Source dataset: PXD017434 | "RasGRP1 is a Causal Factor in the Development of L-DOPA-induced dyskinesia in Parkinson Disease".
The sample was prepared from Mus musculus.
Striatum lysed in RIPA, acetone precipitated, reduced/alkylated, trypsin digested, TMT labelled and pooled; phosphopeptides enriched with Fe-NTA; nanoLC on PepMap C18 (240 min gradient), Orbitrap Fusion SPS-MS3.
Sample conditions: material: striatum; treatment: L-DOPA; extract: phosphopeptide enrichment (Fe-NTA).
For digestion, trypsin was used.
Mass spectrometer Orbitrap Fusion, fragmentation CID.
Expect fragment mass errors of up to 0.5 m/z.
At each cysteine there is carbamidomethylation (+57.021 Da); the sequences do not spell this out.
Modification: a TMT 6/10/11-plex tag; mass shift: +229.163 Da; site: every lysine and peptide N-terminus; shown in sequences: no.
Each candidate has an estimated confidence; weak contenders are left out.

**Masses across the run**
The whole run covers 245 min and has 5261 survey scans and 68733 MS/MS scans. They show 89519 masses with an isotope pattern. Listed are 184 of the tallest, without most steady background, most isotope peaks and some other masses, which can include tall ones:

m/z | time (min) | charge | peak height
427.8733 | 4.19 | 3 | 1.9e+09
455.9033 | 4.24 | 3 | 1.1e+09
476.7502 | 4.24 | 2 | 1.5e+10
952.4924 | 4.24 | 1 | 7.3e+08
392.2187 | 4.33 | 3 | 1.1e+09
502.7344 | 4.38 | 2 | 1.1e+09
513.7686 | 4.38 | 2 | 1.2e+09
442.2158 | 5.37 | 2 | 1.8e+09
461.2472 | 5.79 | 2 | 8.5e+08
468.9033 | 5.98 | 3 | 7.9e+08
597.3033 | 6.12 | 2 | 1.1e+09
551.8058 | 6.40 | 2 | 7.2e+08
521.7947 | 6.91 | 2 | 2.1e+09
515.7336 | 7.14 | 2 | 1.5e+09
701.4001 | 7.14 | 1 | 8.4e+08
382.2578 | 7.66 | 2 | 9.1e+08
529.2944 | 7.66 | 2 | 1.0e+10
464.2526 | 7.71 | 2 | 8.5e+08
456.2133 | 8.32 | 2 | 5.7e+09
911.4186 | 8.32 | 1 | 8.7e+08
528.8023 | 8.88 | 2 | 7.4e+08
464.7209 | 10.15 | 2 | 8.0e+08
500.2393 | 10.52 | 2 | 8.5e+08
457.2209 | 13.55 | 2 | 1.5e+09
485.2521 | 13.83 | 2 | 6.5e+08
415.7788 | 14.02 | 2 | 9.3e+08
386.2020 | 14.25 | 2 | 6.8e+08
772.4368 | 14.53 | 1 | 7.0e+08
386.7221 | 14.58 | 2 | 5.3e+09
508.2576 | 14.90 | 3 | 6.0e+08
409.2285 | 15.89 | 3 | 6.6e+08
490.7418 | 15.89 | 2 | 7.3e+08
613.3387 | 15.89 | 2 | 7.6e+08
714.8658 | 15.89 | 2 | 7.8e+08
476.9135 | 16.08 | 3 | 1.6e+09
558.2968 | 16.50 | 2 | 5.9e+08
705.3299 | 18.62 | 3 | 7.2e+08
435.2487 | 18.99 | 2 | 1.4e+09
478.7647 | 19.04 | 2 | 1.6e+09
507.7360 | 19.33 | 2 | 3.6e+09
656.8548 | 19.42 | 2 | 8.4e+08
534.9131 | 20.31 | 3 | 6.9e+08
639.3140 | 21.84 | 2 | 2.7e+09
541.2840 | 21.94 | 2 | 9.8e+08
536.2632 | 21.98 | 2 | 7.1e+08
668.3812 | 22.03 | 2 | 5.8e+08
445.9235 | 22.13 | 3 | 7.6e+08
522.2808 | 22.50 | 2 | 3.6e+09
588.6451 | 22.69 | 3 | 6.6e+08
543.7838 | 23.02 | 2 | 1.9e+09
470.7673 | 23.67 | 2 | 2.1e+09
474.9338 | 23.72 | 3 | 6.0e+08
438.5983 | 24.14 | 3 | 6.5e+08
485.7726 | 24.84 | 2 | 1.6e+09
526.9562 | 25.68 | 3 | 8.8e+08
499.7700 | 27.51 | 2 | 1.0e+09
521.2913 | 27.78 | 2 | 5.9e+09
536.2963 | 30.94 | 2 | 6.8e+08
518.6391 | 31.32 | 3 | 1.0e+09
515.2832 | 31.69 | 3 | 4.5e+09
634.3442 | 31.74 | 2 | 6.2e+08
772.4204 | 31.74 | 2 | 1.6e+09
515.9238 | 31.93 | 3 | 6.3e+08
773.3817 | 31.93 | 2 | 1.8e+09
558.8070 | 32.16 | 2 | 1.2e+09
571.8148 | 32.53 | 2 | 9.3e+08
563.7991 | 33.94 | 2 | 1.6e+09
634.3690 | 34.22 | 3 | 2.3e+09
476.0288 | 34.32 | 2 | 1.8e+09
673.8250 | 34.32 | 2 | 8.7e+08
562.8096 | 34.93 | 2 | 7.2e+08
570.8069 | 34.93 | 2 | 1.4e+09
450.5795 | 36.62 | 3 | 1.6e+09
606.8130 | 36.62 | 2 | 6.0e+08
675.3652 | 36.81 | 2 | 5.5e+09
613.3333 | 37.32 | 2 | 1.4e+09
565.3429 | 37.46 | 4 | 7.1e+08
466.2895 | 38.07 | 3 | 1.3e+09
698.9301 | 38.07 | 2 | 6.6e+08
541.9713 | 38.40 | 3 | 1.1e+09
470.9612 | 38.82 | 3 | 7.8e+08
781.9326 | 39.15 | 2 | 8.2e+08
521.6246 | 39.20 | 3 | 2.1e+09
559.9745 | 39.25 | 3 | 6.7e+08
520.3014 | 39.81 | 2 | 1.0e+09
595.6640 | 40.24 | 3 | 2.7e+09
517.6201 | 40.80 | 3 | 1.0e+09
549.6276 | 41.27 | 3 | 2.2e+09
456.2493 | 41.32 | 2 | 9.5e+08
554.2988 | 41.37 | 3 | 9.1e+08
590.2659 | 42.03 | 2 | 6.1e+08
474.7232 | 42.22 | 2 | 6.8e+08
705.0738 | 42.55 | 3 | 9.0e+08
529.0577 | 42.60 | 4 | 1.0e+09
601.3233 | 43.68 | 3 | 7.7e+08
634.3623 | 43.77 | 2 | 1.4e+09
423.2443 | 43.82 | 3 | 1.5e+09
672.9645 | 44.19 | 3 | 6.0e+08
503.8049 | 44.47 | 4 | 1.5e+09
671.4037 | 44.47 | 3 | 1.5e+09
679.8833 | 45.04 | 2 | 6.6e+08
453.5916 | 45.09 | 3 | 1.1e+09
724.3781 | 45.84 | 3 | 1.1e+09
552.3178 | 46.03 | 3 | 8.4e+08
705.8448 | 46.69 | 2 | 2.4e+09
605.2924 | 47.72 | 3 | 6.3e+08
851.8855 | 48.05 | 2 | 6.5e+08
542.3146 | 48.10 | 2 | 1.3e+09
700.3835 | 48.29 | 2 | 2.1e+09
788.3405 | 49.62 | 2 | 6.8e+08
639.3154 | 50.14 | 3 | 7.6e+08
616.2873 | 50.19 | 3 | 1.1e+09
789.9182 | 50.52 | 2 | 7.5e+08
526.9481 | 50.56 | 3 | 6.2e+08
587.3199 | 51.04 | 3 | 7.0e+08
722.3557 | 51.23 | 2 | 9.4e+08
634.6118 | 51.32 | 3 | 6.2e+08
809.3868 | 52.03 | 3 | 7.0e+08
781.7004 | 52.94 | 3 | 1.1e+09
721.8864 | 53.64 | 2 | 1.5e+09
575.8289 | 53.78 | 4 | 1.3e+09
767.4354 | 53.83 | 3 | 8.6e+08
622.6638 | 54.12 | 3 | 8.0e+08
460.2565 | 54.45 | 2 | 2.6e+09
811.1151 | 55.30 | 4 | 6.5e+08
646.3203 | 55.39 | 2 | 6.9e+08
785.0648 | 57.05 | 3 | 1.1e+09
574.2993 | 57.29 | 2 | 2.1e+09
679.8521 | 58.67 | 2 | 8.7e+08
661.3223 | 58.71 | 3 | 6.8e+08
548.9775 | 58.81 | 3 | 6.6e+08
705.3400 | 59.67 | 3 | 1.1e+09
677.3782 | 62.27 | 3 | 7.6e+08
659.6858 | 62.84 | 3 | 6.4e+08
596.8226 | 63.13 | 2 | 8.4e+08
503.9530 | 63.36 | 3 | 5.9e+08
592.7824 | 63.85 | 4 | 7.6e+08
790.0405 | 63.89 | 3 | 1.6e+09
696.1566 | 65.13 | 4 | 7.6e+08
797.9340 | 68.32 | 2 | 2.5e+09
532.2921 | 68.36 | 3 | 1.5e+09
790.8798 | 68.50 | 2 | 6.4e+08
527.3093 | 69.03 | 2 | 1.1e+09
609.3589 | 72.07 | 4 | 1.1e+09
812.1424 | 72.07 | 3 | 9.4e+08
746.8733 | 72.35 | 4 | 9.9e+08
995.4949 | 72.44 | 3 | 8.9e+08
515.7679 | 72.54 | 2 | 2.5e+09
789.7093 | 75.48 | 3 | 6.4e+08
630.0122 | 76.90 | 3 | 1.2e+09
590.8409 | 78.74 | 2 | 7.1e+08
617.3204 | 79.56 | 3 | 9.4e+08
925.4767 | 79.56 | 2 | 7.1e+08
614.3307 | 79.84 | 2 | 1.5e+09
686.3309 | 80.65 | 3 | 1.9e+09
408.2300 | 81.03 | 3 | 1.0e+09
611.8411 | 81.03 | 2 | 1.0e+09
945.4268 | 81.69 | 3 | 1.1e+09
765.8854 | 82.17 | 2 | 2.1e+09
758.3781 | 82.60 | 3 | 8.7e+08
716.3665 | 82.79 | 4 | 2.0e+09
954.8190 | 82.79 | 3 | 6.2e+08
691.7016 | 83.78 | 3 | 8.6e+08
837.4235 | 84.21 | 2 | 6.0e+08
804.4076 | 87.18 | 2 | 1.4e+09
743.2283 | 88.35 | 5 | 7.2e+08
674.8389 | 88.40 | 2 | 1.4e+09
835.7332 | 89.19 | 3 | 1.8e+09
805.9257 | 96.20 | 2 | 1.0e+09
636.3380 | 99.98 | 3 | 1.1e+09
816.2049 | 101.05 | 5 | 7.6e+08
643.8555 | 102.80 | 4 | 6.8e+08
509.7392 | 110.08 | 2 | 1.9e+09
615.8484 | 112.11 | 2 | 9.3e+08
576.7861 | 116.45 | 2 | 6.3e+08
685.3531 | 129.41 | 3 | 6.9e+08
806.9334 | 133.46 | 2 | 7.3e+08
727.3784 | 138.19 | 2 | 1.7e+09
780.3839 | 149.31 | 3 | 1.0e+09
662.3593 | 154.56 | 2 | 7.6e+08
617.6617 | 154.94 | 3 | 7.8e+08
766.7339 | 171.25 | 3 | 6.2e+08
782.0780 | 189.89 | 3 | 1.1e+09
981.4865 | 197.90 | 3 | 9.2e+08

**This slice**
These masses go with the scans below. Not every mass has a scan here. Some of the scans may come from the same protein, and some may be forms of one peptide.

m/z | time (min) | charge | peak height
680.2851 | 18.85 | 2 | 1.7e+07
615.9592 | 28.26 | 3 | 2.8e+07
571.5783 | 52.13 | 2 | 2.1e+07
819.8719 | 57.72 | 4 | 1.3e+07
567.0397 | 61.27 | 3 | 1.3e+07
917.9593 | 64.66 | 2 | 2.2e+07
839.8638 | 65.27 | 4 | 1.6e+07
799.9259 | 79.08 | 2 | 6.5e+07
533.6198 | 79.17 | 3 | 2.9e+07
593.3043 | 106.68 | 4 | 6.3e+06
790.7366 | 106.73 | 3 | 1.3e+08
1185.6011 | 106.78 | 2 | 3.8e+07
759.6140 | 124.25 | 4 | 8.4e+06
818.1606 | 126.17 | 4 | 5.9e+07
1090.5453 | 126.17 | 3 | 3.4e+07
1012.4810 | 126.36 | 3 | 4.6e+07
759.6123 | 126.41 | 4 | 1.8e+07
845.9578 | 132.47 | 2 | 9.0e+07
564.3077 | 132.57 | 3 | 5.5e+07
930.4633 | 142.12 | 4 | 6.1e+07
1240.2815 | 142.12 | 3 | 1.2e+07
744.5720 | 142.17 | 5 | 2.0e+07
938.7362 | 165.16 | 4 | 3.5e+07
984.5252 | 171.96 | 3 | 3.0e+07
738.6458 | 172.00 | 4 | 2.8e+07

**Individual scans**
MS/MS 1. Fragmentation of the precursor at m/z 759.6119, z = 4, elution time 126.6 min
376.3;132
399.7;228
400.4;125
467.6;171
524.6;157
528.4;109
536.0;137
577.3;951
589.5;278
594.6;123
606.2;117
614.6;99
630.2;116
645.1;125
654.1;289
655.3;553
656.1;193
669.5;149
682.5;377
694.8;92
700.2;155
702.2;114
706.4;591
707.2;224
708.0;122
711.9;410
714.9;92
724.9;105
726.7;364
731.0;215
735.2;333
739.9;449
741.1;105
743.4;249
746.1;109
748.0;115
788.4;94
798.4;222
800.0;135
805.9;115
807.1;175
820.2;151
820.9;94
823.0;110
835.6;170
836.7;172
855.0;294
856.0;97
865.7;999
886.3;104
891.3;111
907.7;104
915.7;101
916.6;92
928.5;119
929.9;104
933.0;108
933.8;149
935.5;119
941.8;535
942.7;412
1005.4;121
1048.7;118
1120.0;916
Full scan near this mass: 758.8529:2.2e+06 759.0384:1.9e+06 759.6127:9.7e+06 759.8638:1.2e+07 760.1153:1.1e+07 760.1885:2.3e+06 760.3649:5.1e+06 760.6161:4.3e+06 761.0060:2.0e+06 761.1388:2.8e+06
Top hit: YNSPELDEEGYSIRPEEPGS(ph)TK (55%); else YNSPELDEEGYSIRPEEPGST(ph)K (40%)
The fragments leave the site open.
Protein: SH3-containing GRB2-like protein 3-interacting protein 1 (Sgip1, Q8VD37)
Ion assignments for the first candidate:
376.3: y1
655.3: y9^2
682.5: b10^2
706.4: y11-H3PO4^2
711.9: y10^2
735.2: parent-H3PO4^4
798.4: y5
865.7: y13^2
929.9: y14^2
941.8: b14^2
1048.7: b7

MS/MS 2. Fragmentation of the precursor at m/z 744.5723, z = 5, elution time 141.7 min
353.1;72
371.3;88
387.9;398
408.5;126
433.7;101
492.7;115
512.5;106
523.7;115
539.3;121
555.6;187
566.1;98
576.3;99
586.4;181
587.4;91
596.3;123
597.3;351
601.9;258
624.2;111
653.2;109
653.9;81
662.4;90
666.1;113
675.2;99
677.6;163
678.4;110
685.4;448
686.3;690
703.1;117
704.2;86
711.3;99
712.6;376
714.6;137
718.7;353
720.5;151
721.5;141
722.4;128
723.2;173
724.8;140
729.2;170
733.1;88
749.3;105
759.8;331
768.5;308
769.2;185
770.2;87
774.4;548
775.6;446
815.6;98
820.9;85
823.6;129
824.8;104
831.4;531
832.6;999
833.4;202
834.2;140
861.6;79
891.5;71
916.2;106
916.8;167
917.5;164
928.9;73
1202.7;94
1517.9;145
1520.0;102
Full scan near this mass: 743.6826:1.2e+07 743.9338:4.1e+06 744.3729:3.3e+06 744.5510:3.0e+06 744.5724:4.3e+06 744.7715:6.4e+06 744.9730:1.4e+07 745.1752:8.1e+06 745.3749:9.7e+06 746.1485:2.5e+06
Top hit: EQVVT(ph)PPAASDIPADSPAPAPPGPTGSAGPPGPPGPR (85%)
Protein: SH3-containing GRB2-like protein 3-interacting protein 1 (Sgip1, Q8VD37)
Ion assignments:
387.9: y8^2
586.4: b3
587.4: b3 iso1
685.4: b4
768.5: b5-H3PO4
774.4: y8
823.6: y19-H2O^2
831.4: y9
832.6: y19^2
916.8: y21^2
1202.7: b9
1517.9: y33^2 or b12

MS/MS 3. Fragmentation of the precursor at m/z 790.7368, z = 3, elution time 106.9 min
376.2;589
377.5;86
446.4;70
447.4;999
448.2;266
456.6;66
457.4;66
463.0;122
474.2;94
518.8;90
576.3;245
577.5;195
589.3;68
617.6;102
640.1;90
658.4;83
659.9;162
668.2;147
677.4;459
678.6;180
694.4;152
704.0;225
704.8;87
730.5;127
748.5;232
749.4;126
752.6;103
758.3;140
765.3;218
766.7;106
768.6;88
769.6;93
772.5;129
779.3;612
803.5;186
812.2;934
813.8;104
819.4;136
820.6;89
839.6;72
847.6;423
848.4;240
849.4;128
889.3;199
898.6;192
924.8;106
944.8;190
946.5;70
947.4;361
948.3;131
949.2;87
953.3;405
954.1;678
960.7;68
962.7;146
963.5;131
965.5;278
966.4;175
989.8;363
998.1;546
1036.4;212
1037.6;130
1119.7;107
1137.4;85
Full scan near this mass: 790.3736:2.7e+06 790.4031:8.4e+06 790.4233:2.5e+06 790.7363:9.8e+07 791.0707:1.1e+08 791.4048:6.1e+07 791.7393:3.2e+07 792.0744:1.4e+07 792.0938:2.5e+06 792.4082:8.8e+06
Top hit: TGS(ph)PLTVATGNDQAATEAK (95%)
Protein: SH3-containing GRB2-like protein 3-interacting protein 1 (Sgip1, Q8VD37)
Ion assignments:
376.2: y1
447.4: y2
448.2: y2 iso1
457.4: b3-H3PO4
576.3: y3
617.6: y10^2
668.2: y11^2
677.4: y4
678.6: y4 iso1
730.5: y5-H2O
748.5: y5
749.4: y5 iso1
758.3: parent-H3PO4^3
765.3: b5
803.5: y14^2
812.2: b14^2
819.4: y6
820.6: y6 iso1
847.6: b15^2
947.4: y7
948.3: y7 iso1
953.3: b17-H2O^2
962.7: b17^2
965.5: b7
966.4: b7 iso1
998.1: b18^2
1036.4: b8
1037.6: b8 iso1
1137.4: b9

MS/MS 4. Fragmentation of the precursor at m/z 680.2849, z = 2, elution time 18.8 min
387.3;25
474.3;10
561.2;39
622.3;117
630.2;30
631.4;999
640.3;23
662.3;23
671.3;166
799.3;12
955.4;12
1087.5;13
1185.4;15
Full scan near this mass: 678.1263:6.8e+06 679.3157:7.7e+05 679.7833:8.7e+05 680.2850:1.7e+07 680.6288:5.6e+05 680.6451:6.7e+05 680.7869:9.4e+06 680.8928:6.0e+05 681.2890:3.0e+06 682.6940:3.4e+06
Top hit: DTDS(ph)TGSPDR (70%); else DTDST(ph)GSPDR (20%); else DTDSTGS(ph)PDR (5%)
The fragments leave the site open.
Protein: SH3-containing GRB2-like protein 3-interacting protein 1 (Sgip1, Q8VD37)
Ion assignments for the first candidate:
387.3: y3
474.3: y4
561.2: b3
630.2: b4-H3PO4
631.4: parent-H3PO4^2
671.3: parent-H2O^2
799.3: y7
955.4: b7-H2O
1087.5: b9-H3PO4
1185.4: b9

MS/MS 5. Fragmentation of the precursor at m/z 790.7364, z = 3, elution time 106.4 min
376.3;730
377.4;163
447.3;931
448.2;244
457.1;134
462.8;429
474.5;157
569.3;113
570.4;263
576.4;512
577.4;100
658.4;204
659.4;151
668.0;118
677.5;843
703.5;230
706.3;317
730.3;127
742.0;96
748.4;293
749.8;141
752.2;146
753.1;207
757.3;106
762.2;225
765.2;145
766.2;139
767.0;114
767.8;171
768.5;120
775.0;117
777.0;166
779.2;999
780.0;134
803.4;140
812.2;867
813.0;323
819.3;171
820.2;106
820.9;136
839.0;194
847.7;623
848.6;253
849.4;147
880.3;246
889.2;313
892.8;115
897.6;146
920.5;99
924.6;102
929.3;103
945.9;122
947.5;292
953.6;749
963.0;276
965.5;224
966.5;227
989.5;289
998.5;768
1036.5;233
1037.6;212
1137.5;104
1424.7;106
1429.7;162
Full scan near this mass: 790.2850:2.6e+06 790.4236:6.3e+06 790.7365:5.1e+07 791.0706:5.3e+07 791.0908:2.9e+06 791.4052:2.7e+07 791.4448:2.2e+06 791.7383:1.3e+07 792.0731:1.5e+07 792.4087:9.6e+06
Same precursor as scan 3 and at about the same time. The peaks in common include scan 3's b15^2, y1, y2, y3, y4, y5, y7 and y11^2.
Top hit: TGS(ph)PLTVATGNDQAATEAK (95%)
Protein: SH3-containing GRB2-like protein 3-interacting protein 1 (Sgip1, Q8VD37)
Ion assignments:
376.3: y1
377.4: y1 iso1
447.3: y2
448.2: y2 iso1
569.3: b9^2
576.4: y3
577.4: y3 iso1
668.0: y11^2
677.5: y4
703.5: y12^2 or b12-H2O^2
748.4: y5
753.1: y13^2
765.2: b5
768.5: b6-H3PO4
812.2: b14^2
847.7: b15^2
889.2: b16-H2O^2
947.5: y7
953.6: b17-H2O^2
965.5: b7
1036.5: b8
1137.5: b9

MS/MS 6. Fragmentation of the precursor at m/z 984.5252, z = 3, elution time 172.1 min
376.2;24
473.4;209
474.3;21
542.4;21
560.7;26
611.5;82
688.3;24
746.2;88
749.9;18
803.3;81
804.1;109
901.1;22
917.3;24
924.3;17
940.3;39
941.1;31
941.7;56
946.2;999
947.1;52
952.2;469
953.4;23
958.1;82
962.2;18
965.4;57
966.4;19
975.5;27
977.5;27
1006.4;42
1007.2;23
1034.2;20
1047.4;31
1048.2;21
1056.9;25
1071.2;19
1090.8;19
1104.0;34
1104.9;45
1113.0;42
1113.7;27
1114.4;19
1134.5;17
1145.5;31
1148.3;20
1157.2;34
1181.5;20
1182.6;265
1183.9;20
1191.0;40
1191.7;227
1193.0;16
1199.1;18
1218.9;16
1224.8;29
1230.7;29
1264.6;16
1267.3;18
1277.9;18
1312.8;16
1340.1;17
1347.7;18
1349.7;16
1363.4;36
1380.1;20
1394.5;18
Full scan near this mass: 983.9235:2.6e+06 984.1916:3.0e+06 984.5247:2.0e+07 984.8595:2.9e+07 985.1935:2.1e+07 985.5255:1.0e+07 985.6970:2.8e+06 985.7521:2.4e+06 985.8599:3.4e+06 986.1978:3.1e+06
Top hit: VAEQTFIKDDYLETLSS(ph)PK (65%); else VAEQTFIKDDYLETLS(ph)SPK (20%); else VAEQTFIKDDYLET(ph)LSSPK (15%)
The fragments leave the site open.
Protein: SH3-containing GRB2-like protein 3-interacting protein 1 (Sgip1, Q8VD37)
Ion assignments for the first candidate:
376.2: y1
473.4: y2
474.3: y2 iso1
542.4: y3-H3PO4
746.2: b9^2
803.3: b10^2
952.2: parent-H3PO4^3
1006.4: b13^2
1056.9: b14^2

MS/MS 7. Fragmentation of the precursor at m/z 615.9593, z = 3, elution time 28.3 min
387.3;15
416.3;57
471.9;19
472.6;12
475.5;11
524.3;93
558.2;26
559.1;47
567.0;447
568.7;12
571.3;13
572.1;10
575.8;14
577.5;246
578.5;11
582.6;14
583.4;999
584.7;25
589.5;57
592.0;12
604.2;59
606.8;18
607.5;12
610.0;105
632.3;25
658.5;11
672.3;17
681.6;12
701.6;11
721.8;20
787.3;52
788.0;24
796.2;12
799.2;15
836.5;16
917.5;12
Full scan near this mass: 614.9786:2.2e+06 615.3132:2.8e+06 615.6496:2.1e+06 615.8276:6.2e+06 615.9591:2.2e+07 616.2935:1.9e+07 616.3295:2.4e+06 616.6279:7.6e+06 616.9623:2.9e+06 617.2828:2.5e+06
Top hit: EKDTDS(ph)TGSPDR (65%); else EKDTDSTGS(ph)PDR (25%)
The fragments leave the site open.
Protein: SH3-containing GRB2-like protein 3-interacting protein 1 (Sgip1, Q8VD37)
Ion assignments for the first candidate:
416.3: b3^2
524.3: b5^2
559.1: b6-H3PO4^2
583.4: parent-H3PO4^3
632.3: y6
787.3: b11-H3PO4^2

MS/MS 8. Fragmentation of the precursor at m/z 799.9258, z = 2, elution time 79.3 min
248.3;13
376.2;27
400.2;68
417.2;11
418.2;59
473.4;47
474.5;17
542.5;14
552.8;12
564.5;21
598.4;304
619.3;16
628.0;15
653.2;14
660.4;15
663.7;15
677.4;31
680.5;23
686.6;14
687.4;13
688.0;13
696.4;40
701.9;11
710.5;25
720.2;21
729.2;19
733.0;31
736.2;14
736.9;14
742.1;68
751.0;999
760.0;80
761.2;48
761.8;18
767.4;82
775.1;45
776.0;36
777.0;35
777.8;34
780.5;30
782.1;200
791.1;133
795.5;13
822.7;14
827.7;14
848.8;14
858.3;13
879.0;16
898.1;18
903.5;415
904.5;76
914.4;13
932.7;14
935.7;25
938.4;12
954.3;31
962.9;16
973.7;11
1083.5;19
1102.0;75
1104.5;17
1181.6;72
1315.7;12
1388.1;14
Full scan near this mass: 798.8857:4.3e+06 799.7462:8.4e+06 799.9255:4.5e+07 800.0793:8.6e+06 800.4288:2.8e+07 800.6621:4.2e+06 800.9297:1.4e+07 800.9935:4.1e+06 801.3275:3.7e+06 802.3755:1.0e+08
Top hit: STPT(ph)PELTSK (95%)
Protein: SH3-containing GRB2-like protein 3-interacting protein 1 (Sgip1, Q8VD37)
Ion assignments:
376.2: y1
400.2: b2-H2O
418.2: b2
564.5: y3
598.4: b4-H3PO4
677.4: y4
696.4: b4
751.0: parent-H3PO4^2
791.1: parent-H2O^2
903.5: y6
904.5: y6 iso1
1181.6: y8

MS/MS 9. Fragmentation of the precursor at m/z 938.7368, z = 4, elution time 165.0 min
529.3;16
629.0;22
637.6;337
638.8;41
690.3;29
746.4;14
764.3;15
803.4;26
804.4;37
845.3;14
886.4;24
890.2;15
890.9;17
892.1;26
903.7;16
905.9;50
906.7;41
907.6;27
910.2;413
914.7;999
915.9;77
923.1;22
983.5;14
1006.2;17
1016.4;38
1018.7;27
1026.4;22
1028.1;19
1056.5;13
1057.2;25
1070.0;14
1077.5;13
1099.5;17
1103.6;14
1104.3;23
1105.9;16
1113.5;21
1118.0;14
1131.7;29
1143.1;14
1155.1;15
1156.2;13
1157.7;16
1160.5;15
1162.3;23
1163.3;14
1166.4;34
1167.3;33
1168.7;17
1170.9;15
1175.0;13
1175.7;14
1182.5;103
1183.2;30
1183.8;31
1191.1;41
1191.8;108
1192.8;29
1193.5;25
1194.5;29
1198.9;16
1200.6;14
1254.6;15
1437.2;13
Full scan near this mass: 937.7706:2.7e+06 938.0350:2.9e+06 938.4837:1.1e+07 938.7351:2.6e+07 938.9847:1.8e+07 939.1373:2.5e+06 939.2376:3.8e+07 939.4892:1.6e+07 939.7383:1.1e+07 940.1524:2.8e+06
Top hit: VAEQTFIKDDYLETLSS(ph)PKECGLGQR (85%); else VAEQTFIKDDYLETLS(ph)SPKECGLGQR (10%)
The fragments leave the site open.
Protein: SH3-containing GRB2-like protein 3-interacting protein 1 (Sgip1, Q8VD37)
Ion assignments for the first candidate:
637.6: y9^2
690.3: y6
914.7: parent-H3PO4^4
1018.7: b7
1104.3: b15-H2O^2
1113.5: b15^2
1191.1: b17-H3PO4^2

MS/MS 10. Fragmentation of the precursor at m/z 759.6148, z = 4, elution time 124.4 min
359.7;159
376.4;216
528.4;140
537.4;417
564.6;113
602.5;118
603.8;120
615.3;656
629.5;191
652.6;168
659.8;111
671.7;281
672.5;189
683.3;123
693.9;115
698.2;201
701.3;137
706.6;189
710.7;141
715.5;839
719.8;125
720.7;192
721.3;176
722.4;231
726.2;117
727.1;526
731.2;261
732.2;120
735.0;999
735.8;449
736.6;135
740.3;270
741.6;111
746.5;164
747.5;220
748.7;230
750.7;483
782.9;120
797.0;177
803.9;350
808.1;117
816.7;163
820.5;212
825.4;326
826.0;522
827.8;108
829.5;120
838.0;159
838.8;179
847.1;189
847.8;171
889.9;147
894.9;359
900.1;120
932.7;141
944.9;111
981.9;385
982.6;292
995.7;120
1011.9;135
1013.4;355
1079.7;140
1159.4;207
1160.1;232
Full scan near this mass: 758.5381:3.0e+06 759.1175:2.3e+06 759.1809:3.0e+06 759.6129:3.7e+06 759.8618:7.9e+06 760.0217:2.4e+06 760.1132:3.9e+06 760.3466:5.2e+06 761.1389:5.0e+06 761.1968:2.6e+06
Top hit: YNS(ph)PELDEEGYSIRPEEPGSTK (60%); else Y(ph)NSPELDEEGYSIRPEEPGSTK (40%)
The fragments leave the site open.
Protein: SH3-containing GRB2-like protein 3-interacting protein 1 (Sgip1, Q8VD37)
Ion assignments for the first candidate:
376.4: y1
537.4: y8^2
564.6: y3
615.3: y9^2
715.5: y11^2
735.0: parent-H3PO4^4
797.0: y12^2
803.9: b11^2
825.4: y13^2
829.5: y6-H2O
889.9: y14^2
894.9: b13-H2O^2
981.9: b14^2
1011.9: y16^2
1013.4: b6

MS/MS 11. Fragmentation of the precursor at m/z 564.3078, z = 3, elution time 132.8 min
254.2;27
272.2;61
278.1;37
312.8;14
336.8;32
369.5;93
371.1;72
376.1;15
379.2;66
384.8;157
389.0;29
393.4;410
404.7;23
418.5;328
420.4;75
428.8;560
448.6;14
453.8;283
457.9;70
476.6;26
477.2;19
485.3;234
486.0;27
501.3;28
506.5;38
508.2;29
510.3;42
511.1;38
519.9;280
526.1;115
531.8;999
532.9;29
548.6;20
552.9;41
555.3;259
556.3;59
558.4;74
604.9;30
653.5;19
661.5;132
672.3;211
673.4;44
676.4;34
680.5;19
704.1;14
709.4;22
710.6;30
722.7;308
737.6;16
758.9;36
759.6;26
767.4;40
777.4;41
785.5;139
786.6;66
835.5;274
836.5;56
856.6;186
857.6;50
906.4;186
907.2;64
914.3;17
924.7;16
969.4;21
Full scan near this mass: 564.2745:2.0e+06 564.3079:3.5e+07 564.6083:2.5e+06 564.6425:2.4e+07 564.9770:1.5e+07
Top hit: ASIGNIALS(ph)PSPVR (99%)
Protein: SH3-containing GRB2-like protein 3-interacting protein 1 (Sgip1, Q8VD37)
Ion assignments:
369.5: y7-H3PO4^2
371.1: y3
393.4: b6^2
418.5: y7^2
428.8: b7^2
453.8: y8^2
485.3: b8^2
501.3: b3
510.3: y9^2
519.9: b9-H3PO4^2
531.8: parent-H3PO4^3
555.3: y5
556.3: y5 iso1
672.3: b5
673.4: b5 iso1
709.4: b12^2
722.7: y6
758.9: b13^2
785.5: b6
786.6: b6 iso1
835.5: y7
836.5: y7 iso1
856.6: b7
857.6: b7 iso1
906.4: y8
907.2: y8 iso1

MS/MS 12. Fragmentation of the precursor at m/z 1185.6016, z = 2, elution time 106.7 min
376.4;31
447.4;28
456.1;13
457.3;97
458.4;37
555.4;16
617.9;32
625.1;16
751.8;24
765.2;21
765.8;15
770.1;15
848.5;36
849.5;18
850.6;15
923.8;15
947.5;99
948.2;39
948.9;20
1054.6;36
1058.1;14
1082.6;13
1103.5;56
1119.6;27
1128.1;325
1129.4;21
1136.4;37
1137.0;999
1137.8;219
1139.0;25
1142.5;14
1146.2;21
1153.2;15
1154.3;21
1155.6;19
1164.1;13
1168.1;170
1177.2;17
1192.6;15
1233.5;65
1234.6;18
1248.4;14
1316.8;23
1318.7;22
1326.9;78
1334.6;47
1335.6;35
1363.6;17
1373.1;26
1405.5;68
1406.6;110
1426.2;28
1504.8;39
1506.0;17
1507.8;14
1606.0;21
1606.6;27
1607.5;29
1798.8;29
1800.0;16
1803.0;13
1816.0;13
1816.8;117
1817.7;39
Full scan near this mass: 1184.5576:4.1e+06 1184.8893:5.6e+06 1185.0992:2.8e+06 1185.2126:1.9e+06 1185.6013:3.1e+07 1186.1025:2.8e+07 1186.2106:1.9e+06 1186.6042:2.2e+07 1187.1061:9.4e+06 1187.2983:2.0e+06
The same neutral mass as scan 3, in a different charge state and at about the same time. The peaks in common include scan 3's b5, y1 and y2.
Top hit: TGS(ph)PLTVATGNDQAATEAK (85%); else T(ph)GSPLTVATGNDQAATEAK (10%)
The fragments leave the site open.
Protein: SH3-containing GRB2-like protein 3-interacting protein 1 (Sgip1, Q8VD37)
Ion assignments for the first candidate:
376.4: y1
447.4: y2
457.3: b3-H3PO4
458.4: b3-H3PO4 iso1
765.2: b5
848.5: b6-H2O
849.5: b6-H2O iso1
947.5: y7 or b7-H2O
1119.6: b9-H2O
1137.0: parent-H3PO4^2
1233.5: y10
1234.6: y10 iso1
1316.8: y11-H2O
1334.6: y11
1335.6: y11 iso1
1406.6: b12-NH3
1504.8: y13
1798.8: y16-NH3

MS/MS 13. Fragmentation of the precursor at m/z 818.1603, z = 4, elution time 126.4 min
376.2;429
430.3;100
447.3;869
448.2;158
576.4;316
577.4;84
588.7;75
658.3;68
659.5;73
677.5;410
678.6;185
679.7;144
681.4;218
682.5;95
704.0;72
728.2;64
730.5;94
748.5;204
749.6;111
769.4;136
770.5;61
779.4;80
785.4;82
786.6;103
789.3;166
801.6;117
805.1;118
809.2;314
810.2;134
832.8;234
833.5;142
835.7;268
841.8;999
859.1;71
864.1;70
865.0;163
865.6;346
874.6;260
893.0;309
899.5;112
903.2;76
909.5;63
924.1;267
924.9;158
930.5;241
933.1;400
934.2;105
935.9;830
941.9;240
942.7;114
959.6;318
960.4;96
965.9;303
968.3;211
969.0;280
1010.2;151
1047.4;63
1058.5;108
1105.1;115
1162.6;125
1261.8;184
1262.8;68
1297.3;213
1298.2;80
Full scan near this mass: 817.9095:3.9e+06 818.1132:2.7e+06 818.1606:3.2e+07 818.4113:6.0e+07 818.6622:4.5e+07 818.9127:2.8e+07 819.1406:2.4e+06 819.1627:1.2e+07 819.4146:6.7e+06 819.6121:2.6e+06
Compared with scan 3, the neutral mass is about 899.42 Da heavier. Recurring here: scan 3's y1, y2, y3, y4 and y5. Shifted by that mass, divided by the ion's charge: scan 3's b14^2 to 1261.8 (b22^2 here), b15^2 to 1297.3 (b23^2 here).
Top hit: TVPAT(ph)PPRTGS(ph)PLTVATGNDQAATEAK (75%); else T(ph)VPATPPRTGS(ph)PLTVATGNDQAATEAK (5%); else TVPAT(ph)PPRT(ph)GSPLTVATGNDQAATEAK (5%); else TVPATPPRT(ph)GS(ph)PLTVATGNDQAATEAK (5%)
The fragments leave the site open.
Protein: SH3-containing GRB2-like protein 3-interacting protein 1 (Sgip1, Q8VD37)
Ion assignments for the first candidate:
376.2: y1
430.3: b2
447.3: y2
448.2: y2 iso1
576.4: y3
577.4: y3 iso1
588.7: y9^2
659.5: y4-H2O
677.5: y4
678.6: y4 iso1
681.4: b5-H3PO4
682.5: b5-H3PO4 iso1
730.5: y5-H2O
748.5: y5
749.6: y5 iso1
779.4: b5
874.6: b14-H2O^2
899.5: y16-H2O^2
924.1: b15-H2O^2
930.5: y7-NH3
933.1: b15^2
959.6: b16-H2O^2
969.0: b16^2
1010.2: b17-H2O^2
1047.4: b18^2
1261.8: b22^2
1297.3: b23^2

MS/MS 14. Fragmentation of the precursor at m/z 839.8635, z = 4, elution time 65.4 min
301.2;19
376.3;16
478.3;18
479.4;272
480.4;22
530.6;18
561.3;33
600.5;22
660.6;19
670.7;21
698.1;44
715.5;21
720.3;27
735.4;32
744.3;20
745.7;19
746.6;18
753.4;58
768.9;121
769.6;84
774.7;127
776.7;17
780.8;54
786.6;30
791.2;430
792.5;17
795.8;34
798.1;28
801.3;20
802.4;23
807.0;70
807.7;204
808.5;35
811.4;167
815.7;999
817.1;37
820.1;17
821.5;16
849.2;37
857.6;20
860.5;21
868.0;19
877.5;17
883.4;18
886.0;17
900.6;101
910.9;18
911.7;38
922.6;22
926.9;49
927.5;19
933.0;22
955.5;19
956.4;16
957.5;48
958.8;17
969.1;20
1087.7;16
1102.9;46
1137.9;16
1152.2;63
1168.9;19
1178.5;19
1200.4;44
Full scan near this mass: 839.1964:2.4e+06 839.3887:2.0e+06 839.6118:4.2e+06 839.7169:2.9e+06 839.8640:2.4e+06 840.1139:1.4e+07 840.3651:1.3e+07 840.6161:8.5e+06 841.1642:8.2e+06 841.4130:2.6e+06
Top hit: DTDS(ph)TGS(ph)PDRDGMQPSPHEPPYHSK (55%); else DTDST(ph)GS(ph)PDRDGMQPSPHEPPYHSK (20%); else DT(ph)DSTGS(ph)PDRDGMQPSPHEPPYHSK (5%); else DTDS(ph)T(ph)GSPDRDGMQPSPHEPPYHSK (5%)
The fragments leave the site open.
Protein: SH3-containing GRB2-like protein 3-interacting protein 1 (Sgip1, Q8VD37)
Ion assignments for the first candidate:
479.4: y6^2
561.3: b3
600.5: y3
768.9: b11^2 or y18^3
807.7: y12-H2O^2
811.4: b5-H2O
815.7: parent-H3PO4^4
817.1: y12^2
860.5: y5
957.5: y6

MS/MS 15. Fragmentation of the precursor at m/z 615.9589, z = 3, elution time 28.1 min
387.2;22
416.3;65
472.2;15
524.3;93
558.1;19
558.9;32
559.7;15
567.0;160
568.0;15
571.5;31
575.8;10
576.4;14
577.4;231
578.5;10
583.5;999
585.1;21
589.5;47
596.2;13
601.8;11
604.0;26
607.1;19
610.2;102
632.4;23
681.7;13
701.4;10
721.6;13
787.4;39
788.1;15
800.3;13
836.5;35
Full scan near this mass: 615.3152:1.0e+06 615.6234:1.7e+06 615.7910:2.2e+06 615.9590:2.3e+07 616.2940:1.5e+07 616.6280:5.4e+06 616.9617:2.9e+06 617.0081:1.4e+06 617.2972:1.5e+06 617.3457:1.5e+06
Top hit: EKDTDSTGS(ph)PDR (45%); else EKDTDS(ph)TGSPDR (40%); else EKDTDST(ph)GSPDR (5%)
The fragments leave the site open.
Protein: SH3-containing GRB2-like protein 3-interacting protein 1 (Sgip1, Q8VD37)
Ion assignments for the first candidate:
387.2: y3
416.3: b3^2
524.3: b5^2
558.9: b6-H2O^2
583.5: parent-H3PO4^3
610.2: parent-H2O^3
787.4: b11-H3PO4^2
836.5: b11^2

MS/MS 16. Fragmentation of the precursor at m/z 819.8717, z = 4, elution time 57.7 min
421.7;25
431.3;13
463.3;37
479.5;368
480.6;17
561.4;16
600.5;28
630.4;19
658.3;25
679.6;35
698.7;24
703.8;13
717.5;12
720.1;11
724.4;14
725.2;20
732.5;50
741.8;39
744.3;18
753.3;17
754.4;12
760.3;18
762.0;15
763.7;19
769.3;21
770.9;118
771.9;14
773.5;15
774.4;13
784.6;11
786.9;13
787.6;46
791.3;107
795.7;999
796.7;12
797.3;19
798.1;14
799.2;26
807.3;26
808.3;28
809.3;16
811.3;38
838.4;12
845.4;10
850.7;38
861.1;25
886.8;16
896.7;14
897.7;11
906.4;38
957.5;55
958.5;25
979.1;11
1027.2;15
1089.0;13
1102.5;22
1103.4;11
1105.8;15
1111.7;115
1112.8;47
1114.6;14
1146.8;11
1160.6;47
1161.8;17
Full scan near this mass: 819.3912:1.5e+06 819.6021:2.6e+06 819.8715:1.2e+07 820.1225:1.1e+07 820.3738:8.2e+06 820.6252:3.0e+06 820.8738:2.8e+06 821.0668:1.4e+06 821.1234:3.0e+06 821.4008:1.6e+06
Top hit: DTDSTGSPDRDGMQPS(ph)PHEPPYHSK (45%); else DTDSTGS(ph)PDRDGMQPSPHEPPYHSK (45%); else DTDS(ph)TGSPDRDGMQPSPHEPPYHSK (10%)
The fragments leave the site open.
Protein: SH3-containing GRB2-like protein 3-interacting protein 1 (Sgip1, Q8VD37)
Ion assignments for the first candidate:
463.3: y2
479.5: y6^2
600.5: y3
795.7: parent-H3PO4^4
957.5: y6
958.5: y6 iso1
1111.7: b19-H3PO4^2

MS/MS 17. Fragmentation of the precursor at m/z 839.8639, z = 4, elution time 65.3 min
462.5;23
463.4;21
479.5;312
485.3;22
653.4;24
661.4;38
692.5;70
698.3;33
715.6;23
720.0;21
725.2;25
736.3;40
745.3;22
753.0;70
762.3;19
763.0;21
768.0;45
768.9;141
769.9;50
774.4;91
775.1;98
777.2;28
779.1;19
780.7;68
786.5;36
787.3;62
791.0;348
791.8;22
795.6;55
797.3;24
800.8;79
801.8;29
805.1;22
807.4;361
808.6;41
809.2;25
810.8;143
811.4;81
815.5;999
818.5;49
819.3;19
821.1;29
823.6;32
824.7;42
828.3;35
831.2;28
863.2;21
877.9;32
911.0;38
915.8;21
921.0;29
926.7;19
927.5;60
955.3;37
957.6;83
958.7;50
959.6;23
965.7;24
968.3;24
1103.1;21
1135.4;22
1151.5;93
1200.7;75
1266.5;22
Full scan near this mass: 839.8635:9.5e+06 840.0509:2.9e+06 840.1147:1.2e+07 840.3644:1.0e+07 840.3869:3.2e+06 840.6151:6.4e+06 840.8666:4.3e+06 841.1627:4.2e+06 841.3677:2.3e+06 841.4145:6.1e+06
Top hit: DTDS(ph)TGS(ph)PDRDGMQPSPHEPPYHSK (35%); else DT(ph)DSTGS(ph)PDRDGMQPSPHEPPYHSK (25%); else DTDST(ph)GS(ph)PDRDGMQPSPHEPPYHSK (20%); else DT(ph)DS(ph)TGSPDRDGMQPSPHEPPYHSK (10%)
The fragments leave the site open.
Protein: SH3-containing GRB2-like protein 3-interacting protein 1 (Sgip1, Q8VD37)
Ion assignments for the first candidate:
479.5: y6^2
720.0: b11-H3PO4^2
768.9: b11^2 or y18^3
797.3: b12^2
810.8: y20-H3PO4^3
811.4: b5-H2O
815.5: parent-H3PO4^4
877.9: b14-H3PO4^2
911.0: y14^2
955.3: b7-H3PO4
957.6: y6
958.7: y6 iso1
1151.5: b19-H3PO4^2

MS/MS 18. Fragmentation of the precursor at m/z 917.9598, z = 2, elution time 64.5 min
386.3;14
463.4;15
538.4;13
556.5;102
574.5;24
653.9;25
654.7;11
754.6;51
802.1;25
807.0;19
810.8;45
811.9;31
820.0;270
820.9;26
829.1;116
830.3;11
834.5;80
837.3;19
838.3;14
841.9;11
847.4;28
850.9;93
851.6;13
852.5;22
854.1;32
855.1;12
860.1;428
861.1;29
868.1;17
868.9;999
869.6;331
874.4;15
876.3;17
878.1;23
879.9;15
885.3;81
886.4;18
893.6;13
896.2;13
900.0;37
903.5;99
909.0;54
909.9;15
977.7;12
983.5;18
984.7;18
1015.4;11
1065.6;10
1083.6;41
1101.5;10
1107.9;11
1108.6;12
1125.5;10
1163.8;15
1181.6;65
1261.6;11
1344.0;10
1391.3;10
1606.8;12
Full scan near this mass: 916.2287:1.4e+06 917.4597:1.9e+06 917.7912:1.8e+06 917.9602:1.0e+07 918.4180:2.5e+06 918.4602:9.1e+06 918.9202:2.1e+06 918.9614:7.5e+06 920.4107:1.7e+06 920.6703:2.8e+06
Top hit: RST(ph)PTPELT(ph)SK (55%); else RST(ph)PTPELTS(ph)K (15%); else RS(ph)TPTPELT(ph)SK (10%)
The fragments leave the site open.
Protein: SH3-containing GRB2-like protein 3-interacting protein 1 (Sgip1, Q8VD37)
Ion assignments for the first candidate:
556.5: b3-H3PO4
754.6: b5-H3PO4
834.5: b5-H2O
851.6: b6-H3PO4
852.5: b5
868.9: parent-H3PO4^2
885.3: y6-H3PO4
886.4: y6-H3PO4 iso1
909.0: parent-H2O^2
1083.6: y8-H3PO4
1181.6: y8

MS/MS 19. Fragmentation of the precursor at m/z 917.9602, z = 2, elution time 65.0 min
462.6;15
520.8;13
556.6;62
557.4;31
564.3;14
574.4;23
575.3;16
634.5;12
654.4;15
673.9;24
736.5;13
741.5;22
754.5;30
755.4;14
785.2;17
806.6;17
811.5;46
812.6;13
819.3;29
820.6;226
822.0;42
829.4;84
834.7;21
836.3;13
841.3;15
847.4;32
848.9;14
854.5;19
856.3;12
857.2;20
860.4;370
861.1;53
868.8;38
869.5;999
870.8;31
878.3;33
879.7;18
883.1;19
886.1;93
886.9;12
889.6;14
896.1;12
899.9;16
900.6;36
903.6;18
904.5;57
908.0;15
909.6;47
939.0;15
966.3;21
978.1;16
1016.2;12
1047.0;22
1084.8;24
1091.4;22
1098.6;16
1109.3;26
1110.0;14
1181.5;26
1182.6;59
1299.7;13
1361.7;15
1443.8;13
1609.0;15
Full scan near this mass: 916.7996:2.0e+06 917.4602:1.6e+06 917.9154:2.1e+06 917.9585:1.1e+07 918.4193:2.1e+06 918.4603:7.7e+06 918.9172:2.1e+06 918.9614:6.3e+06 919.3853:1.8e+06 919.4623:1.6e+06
Top hit: RST(ph)PT(ph)PELTSK (45%); else RS(ph)TPT(ph)PELTSK (35%)
The fragments leave the site open.
Protein: SH3-containing GRB2-like protein 3-interacting protein 1 (Sgip1, Q8VD37)
Ion assignments for the first candidate:
556.6: b3-H3PO4
904.5: a5
1181.5: y8
1361.7: b10-H3PO4

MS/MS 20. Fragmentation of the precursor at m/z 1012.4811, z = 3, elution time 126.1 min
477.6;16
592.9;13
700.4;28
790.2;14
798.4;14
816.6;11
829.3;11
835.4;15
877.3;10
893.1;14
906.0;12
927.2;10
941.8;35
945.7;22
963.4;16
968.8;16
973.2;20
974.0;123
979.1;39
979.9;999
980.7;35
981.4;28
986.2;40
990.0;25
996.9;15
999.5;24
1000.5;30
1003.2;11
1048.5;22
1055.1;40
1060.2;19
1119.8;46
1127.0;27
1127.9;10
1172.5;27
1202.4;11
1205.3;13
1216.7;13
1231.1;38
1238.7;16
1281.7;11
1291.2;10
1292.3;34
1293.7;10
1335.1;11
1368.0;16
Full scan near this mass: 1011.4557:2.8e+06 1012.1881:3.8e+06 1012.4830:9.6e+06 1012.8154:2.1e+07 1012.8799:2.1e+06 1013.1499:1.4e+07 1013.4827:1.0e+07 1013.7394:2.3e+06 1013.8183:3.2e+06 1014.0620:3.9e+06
Top hit: YNSPELDEEGYSIRPEEPGS(ph)TK (80%); else YNSPELDEEGYSIRPEEPGST(ph)K (10%)
The fragments leave the site open.
Protein: SH3-containing GRB2-like protein 3-interacting protein 1 (Sgip1, Q8VD37)
Ion assignments for the first candidate:
700.4: y5-H3PO4
941.8: b14^2
945.7: y15-H3PO4^2
979.9: parent-H3PO4^3
1048.5: b7
1055.1: b16^2
1119.8: b17^2
1172.5: y19-H3PO4^2
1231.1: b20-H3PO4^2

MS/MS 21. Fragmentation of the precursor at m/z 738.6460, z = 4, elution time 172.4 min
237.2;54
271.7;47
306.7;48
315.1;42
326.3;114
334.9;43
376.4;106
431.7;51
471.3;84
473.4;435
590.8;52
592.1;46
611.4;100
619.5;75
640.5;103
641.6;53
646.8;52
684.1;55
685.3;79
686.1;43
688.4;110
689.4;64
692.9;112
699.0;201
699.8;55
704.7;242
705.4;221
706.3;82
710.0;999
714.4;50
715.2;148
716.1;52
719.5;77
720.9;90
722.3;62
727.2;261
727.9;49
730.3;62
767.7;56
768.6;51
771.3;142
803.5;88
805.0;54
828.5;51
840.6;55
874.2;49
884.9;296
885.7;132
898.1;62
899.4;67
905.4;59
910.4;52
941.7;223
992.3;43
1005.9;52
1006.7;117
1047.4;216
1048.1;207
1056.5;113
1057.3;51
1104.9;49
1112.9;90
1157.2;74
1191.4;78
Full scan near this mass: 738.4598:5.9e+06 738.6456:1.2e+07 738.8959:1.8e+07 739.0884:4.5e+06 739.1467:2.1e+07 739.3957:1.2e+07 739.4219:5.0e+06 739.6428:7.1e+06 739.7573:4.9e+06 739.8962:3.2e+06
Top hit: VAEQTFIKDDYLETLSS(ph)PK (95%)
Protein: SH3-containing GRB2-like protein 3-interacting protein 1 (Sgip1, Q8VD37)
Ion assignments:
271.7: y3-H3PO4^2
376.4: y1
471.3: y6^2
473.4: y2
640.5: y3
641.6: y3 iso1
688.4: b8^2
803.5: b10^2
840.6: y5
884.9: b11^2
941.7: b12^2 or y6
1056.5: b14^2
1191.4: b17-H3PO4^2

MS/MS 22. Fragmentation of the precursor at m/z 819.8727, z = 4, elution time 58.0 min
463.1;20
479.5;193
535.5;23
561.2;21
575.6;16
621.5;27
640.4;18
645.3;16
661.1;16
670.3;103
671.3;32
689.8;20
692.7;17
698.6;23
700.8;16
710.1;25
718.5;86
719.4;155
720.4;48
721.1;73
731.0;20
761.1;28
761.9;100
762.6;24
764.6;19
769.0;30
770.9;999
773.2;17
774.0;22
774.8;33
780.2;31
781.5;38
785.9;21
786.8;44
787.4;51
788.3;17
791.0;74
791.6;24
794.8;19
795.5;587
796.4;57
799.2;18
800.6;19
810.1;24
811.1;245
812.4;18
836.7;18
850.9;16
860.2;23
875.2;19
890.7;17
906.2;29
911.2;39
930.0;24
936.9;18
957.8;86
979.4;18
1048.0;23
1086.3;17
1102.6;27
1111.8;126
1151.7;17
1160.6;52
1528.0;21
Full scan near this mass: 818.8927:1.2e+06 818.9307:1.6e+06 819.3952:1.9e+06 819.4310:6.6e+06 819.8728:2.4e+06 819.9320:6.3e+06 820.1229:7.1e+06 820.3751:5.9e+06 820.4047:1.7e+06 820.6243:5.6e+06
Top hit: DTDSTGS(ph)PDRDGMQPSPHEPPYHSK (45%); else DTDS(ph)TGSPDRDGMQPSPHEPPYHSK (20%); else DTDST(ph)GSPDRDGMQPSPHEPPYHSK (10%); else DTDSTGSPDRDGMQPS(ph)PHEPPYHSK (5%)
The fragments leave the site open.
Protein: SH3-containing GRB2-like protein 3-interacting protein 1 (Sgip1, Q8VD37)
Ion assignments for the first candidate:
479.5: y6^2
561.2: b3
795.5: parent-H3PO4^4
811.1: y20-H3PO4^3
911.2: y14^2
930.0: b16-H3PO4^2
957.8: y6
1111.8: b19-H3PO4^2

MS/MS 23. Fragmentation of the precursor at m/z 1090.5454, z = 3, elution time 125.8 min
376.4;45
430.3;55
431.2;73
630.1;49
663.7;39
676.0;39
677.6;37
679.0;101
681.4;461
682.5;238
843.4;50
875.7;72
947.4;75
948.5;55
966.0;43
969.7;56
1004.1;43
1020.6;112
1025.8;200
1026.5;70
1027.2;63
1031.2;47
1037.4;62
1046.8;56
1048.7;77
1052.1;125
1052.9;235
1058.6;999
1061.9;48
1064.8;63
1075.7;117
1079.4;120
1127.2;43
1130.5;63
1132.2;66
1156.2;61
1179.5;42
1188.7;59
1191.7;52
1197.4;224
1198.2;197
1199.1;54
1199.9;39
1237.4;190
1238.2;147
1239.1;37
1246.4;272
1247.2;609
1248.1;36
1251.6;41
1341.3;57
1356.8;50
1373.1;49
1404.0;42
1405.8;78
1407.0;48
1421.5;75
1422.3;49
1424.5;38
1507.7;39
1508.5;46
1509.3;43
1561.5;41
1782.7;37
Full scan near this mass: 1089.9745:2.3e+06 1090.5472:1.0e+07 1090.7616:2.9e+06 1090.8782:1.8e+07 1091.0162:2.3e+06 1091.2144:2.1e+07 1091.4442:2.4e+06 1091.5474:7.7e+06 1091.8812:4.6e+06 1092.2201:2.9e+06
Top hit: TVPAT(ph)PPRTGS(ph)PLTVATGNDQAATEAK (45%); else TVPATPPRTGS(ph)PLTVAT(ph)GNDQAATEAK (10%); else TVPATPPRT(ph)GS(ph)PLTVATGNDQAATEAK (10%); else TVPAT(ph)PPRTGSPLTVAT(ph)GNDQAATEAK (5%)
The fragments leave the site open.
Protein: SH3-containing GRB2-like protein 3-interacting protein 1 (Sgip1, Q8VD37), if the peptide is right
Ion assignments for the first candidate:
376.4: y1
679.0: b11-H3PO4^2
681.4: b5-H3PO4
682.5: b5-H3PO4 iso1
947.4: y7
948.5: y7 iso1
1020.6: y18^2
1197.4: y22-H3PO4^2 or y21^2
1237.4: y22-H2O^2
1246.4: y22^2
1356.8: b11-H3PO4
1405.8: y12
1407.0: y12 iso1

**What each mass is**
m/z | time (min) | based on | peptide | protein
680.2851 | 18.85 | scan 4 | DTDS(ph)TGSPDR (site uncertain) | Sgip1
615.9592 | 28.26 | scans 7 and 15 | EKDTDS(ph)TGSPDR (site uncertain) | Sgip1
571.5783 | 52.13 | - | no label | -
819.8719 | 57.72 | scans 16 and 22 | DTDSTGS(ph)PDRDGMQPSPHEPPYHSK (site uncertain) | Sgip1
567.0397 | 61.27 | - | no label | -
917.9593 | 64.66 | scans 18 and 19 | RST(ph)PTPELT(ph)SK (site uncertain) | Sgip1
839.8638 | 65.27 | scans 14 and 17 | DTDS(ph)TGS(ph)PDRDGMQPSPHEPPYHSK (site uncertain) | Sgip1
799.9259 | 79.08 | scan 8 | STPT(ph)PELTSK | Sgip1
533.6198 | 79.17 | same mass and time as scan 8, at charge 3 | STPT(ph)PELTSK | Sgip1
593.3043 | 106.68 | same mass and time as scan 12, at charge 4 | TGS(ph)PLTVATGNDQAATEAK (site uncertain) | Sgip1
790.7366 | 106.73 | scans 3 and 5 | TGS(ph)PLTVATGNDQAATEAK | Sgip1
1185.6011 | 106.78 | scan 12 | TGS(ph)PLTVATGNDQAATEAK (site uncertain) | Sgip1
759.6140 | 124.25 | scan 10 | YNS(ph)PELDEEGYSIRPEEPGSTK (site uncertain) | Sgip1
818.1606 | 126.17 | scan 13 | TVPAT(ph)PPRTGS(ph)PLTVATGNDQAATEAK (site uncertain) | Sgip1
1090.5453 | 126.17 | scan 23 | TVPAT(ph)PPRTGS(ph)PLTVATGNDQAATEAK (only a guess) | Sgip1, if the peptide is right
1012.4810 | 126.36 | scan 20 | YNSPELDEEGYSIRPEEPGS(ph)TK (site uncertain) | Sgip1
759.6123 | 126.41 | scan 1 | YNSPELDEEGYSIRPEEPGS(ph)TK (site uncertain) | Sgip1
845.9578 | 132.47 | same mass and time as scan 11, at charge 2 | ASIGNIALS(ph)PSPVR | Sgip1
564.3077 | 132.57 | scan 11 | ASIGNIALS(ph)PSPVR | Sgip1
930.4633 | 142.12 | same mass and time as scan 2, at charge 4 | EQVVT(ph)PPAASDIPADSPAPAPPGPTGSAGPPGPPGPR | Sgip1
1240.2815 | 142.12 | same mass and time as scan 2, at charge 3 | EQVVT(ph)PPAASDIPADSPAPAPPGPTGSAGPPGPPGPR | Sgip1
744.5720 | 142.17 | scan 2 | EQVVT(ph)PPAASDIPADSPAPAPPGPTGSAGPPGPPGPR | Sgip1
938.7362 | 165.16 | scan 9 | VAEQTFIKDDYLETLSS(ph)PKECGLGQR (site uncertain) | Sgip1
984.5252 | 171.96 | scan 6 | VAEQTFIKDDYLETLSS(ph)PK (site uncertain) | Sgip1
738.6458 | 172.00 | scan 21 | VAEQTFIKDDYLETLSS(ph)PK | Sgip1

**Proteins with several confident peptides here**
- Scans 1, 2, 3, 4, 5, 6, 7, 8, 9, 10, 11, 12, 13, 14, 15, 16, 17, 18, 19, 20, 21 and 22: 12 peptides of SH3-containing GRB2-like protein 3-interacting protein 1 (Sgip1, Q8VD37). These scans cover residues 19-45, 76-97, 141-154, 178-188, 255-281, 331-367 and 382-407 of its 806 residues. Scan 23 may belong here too.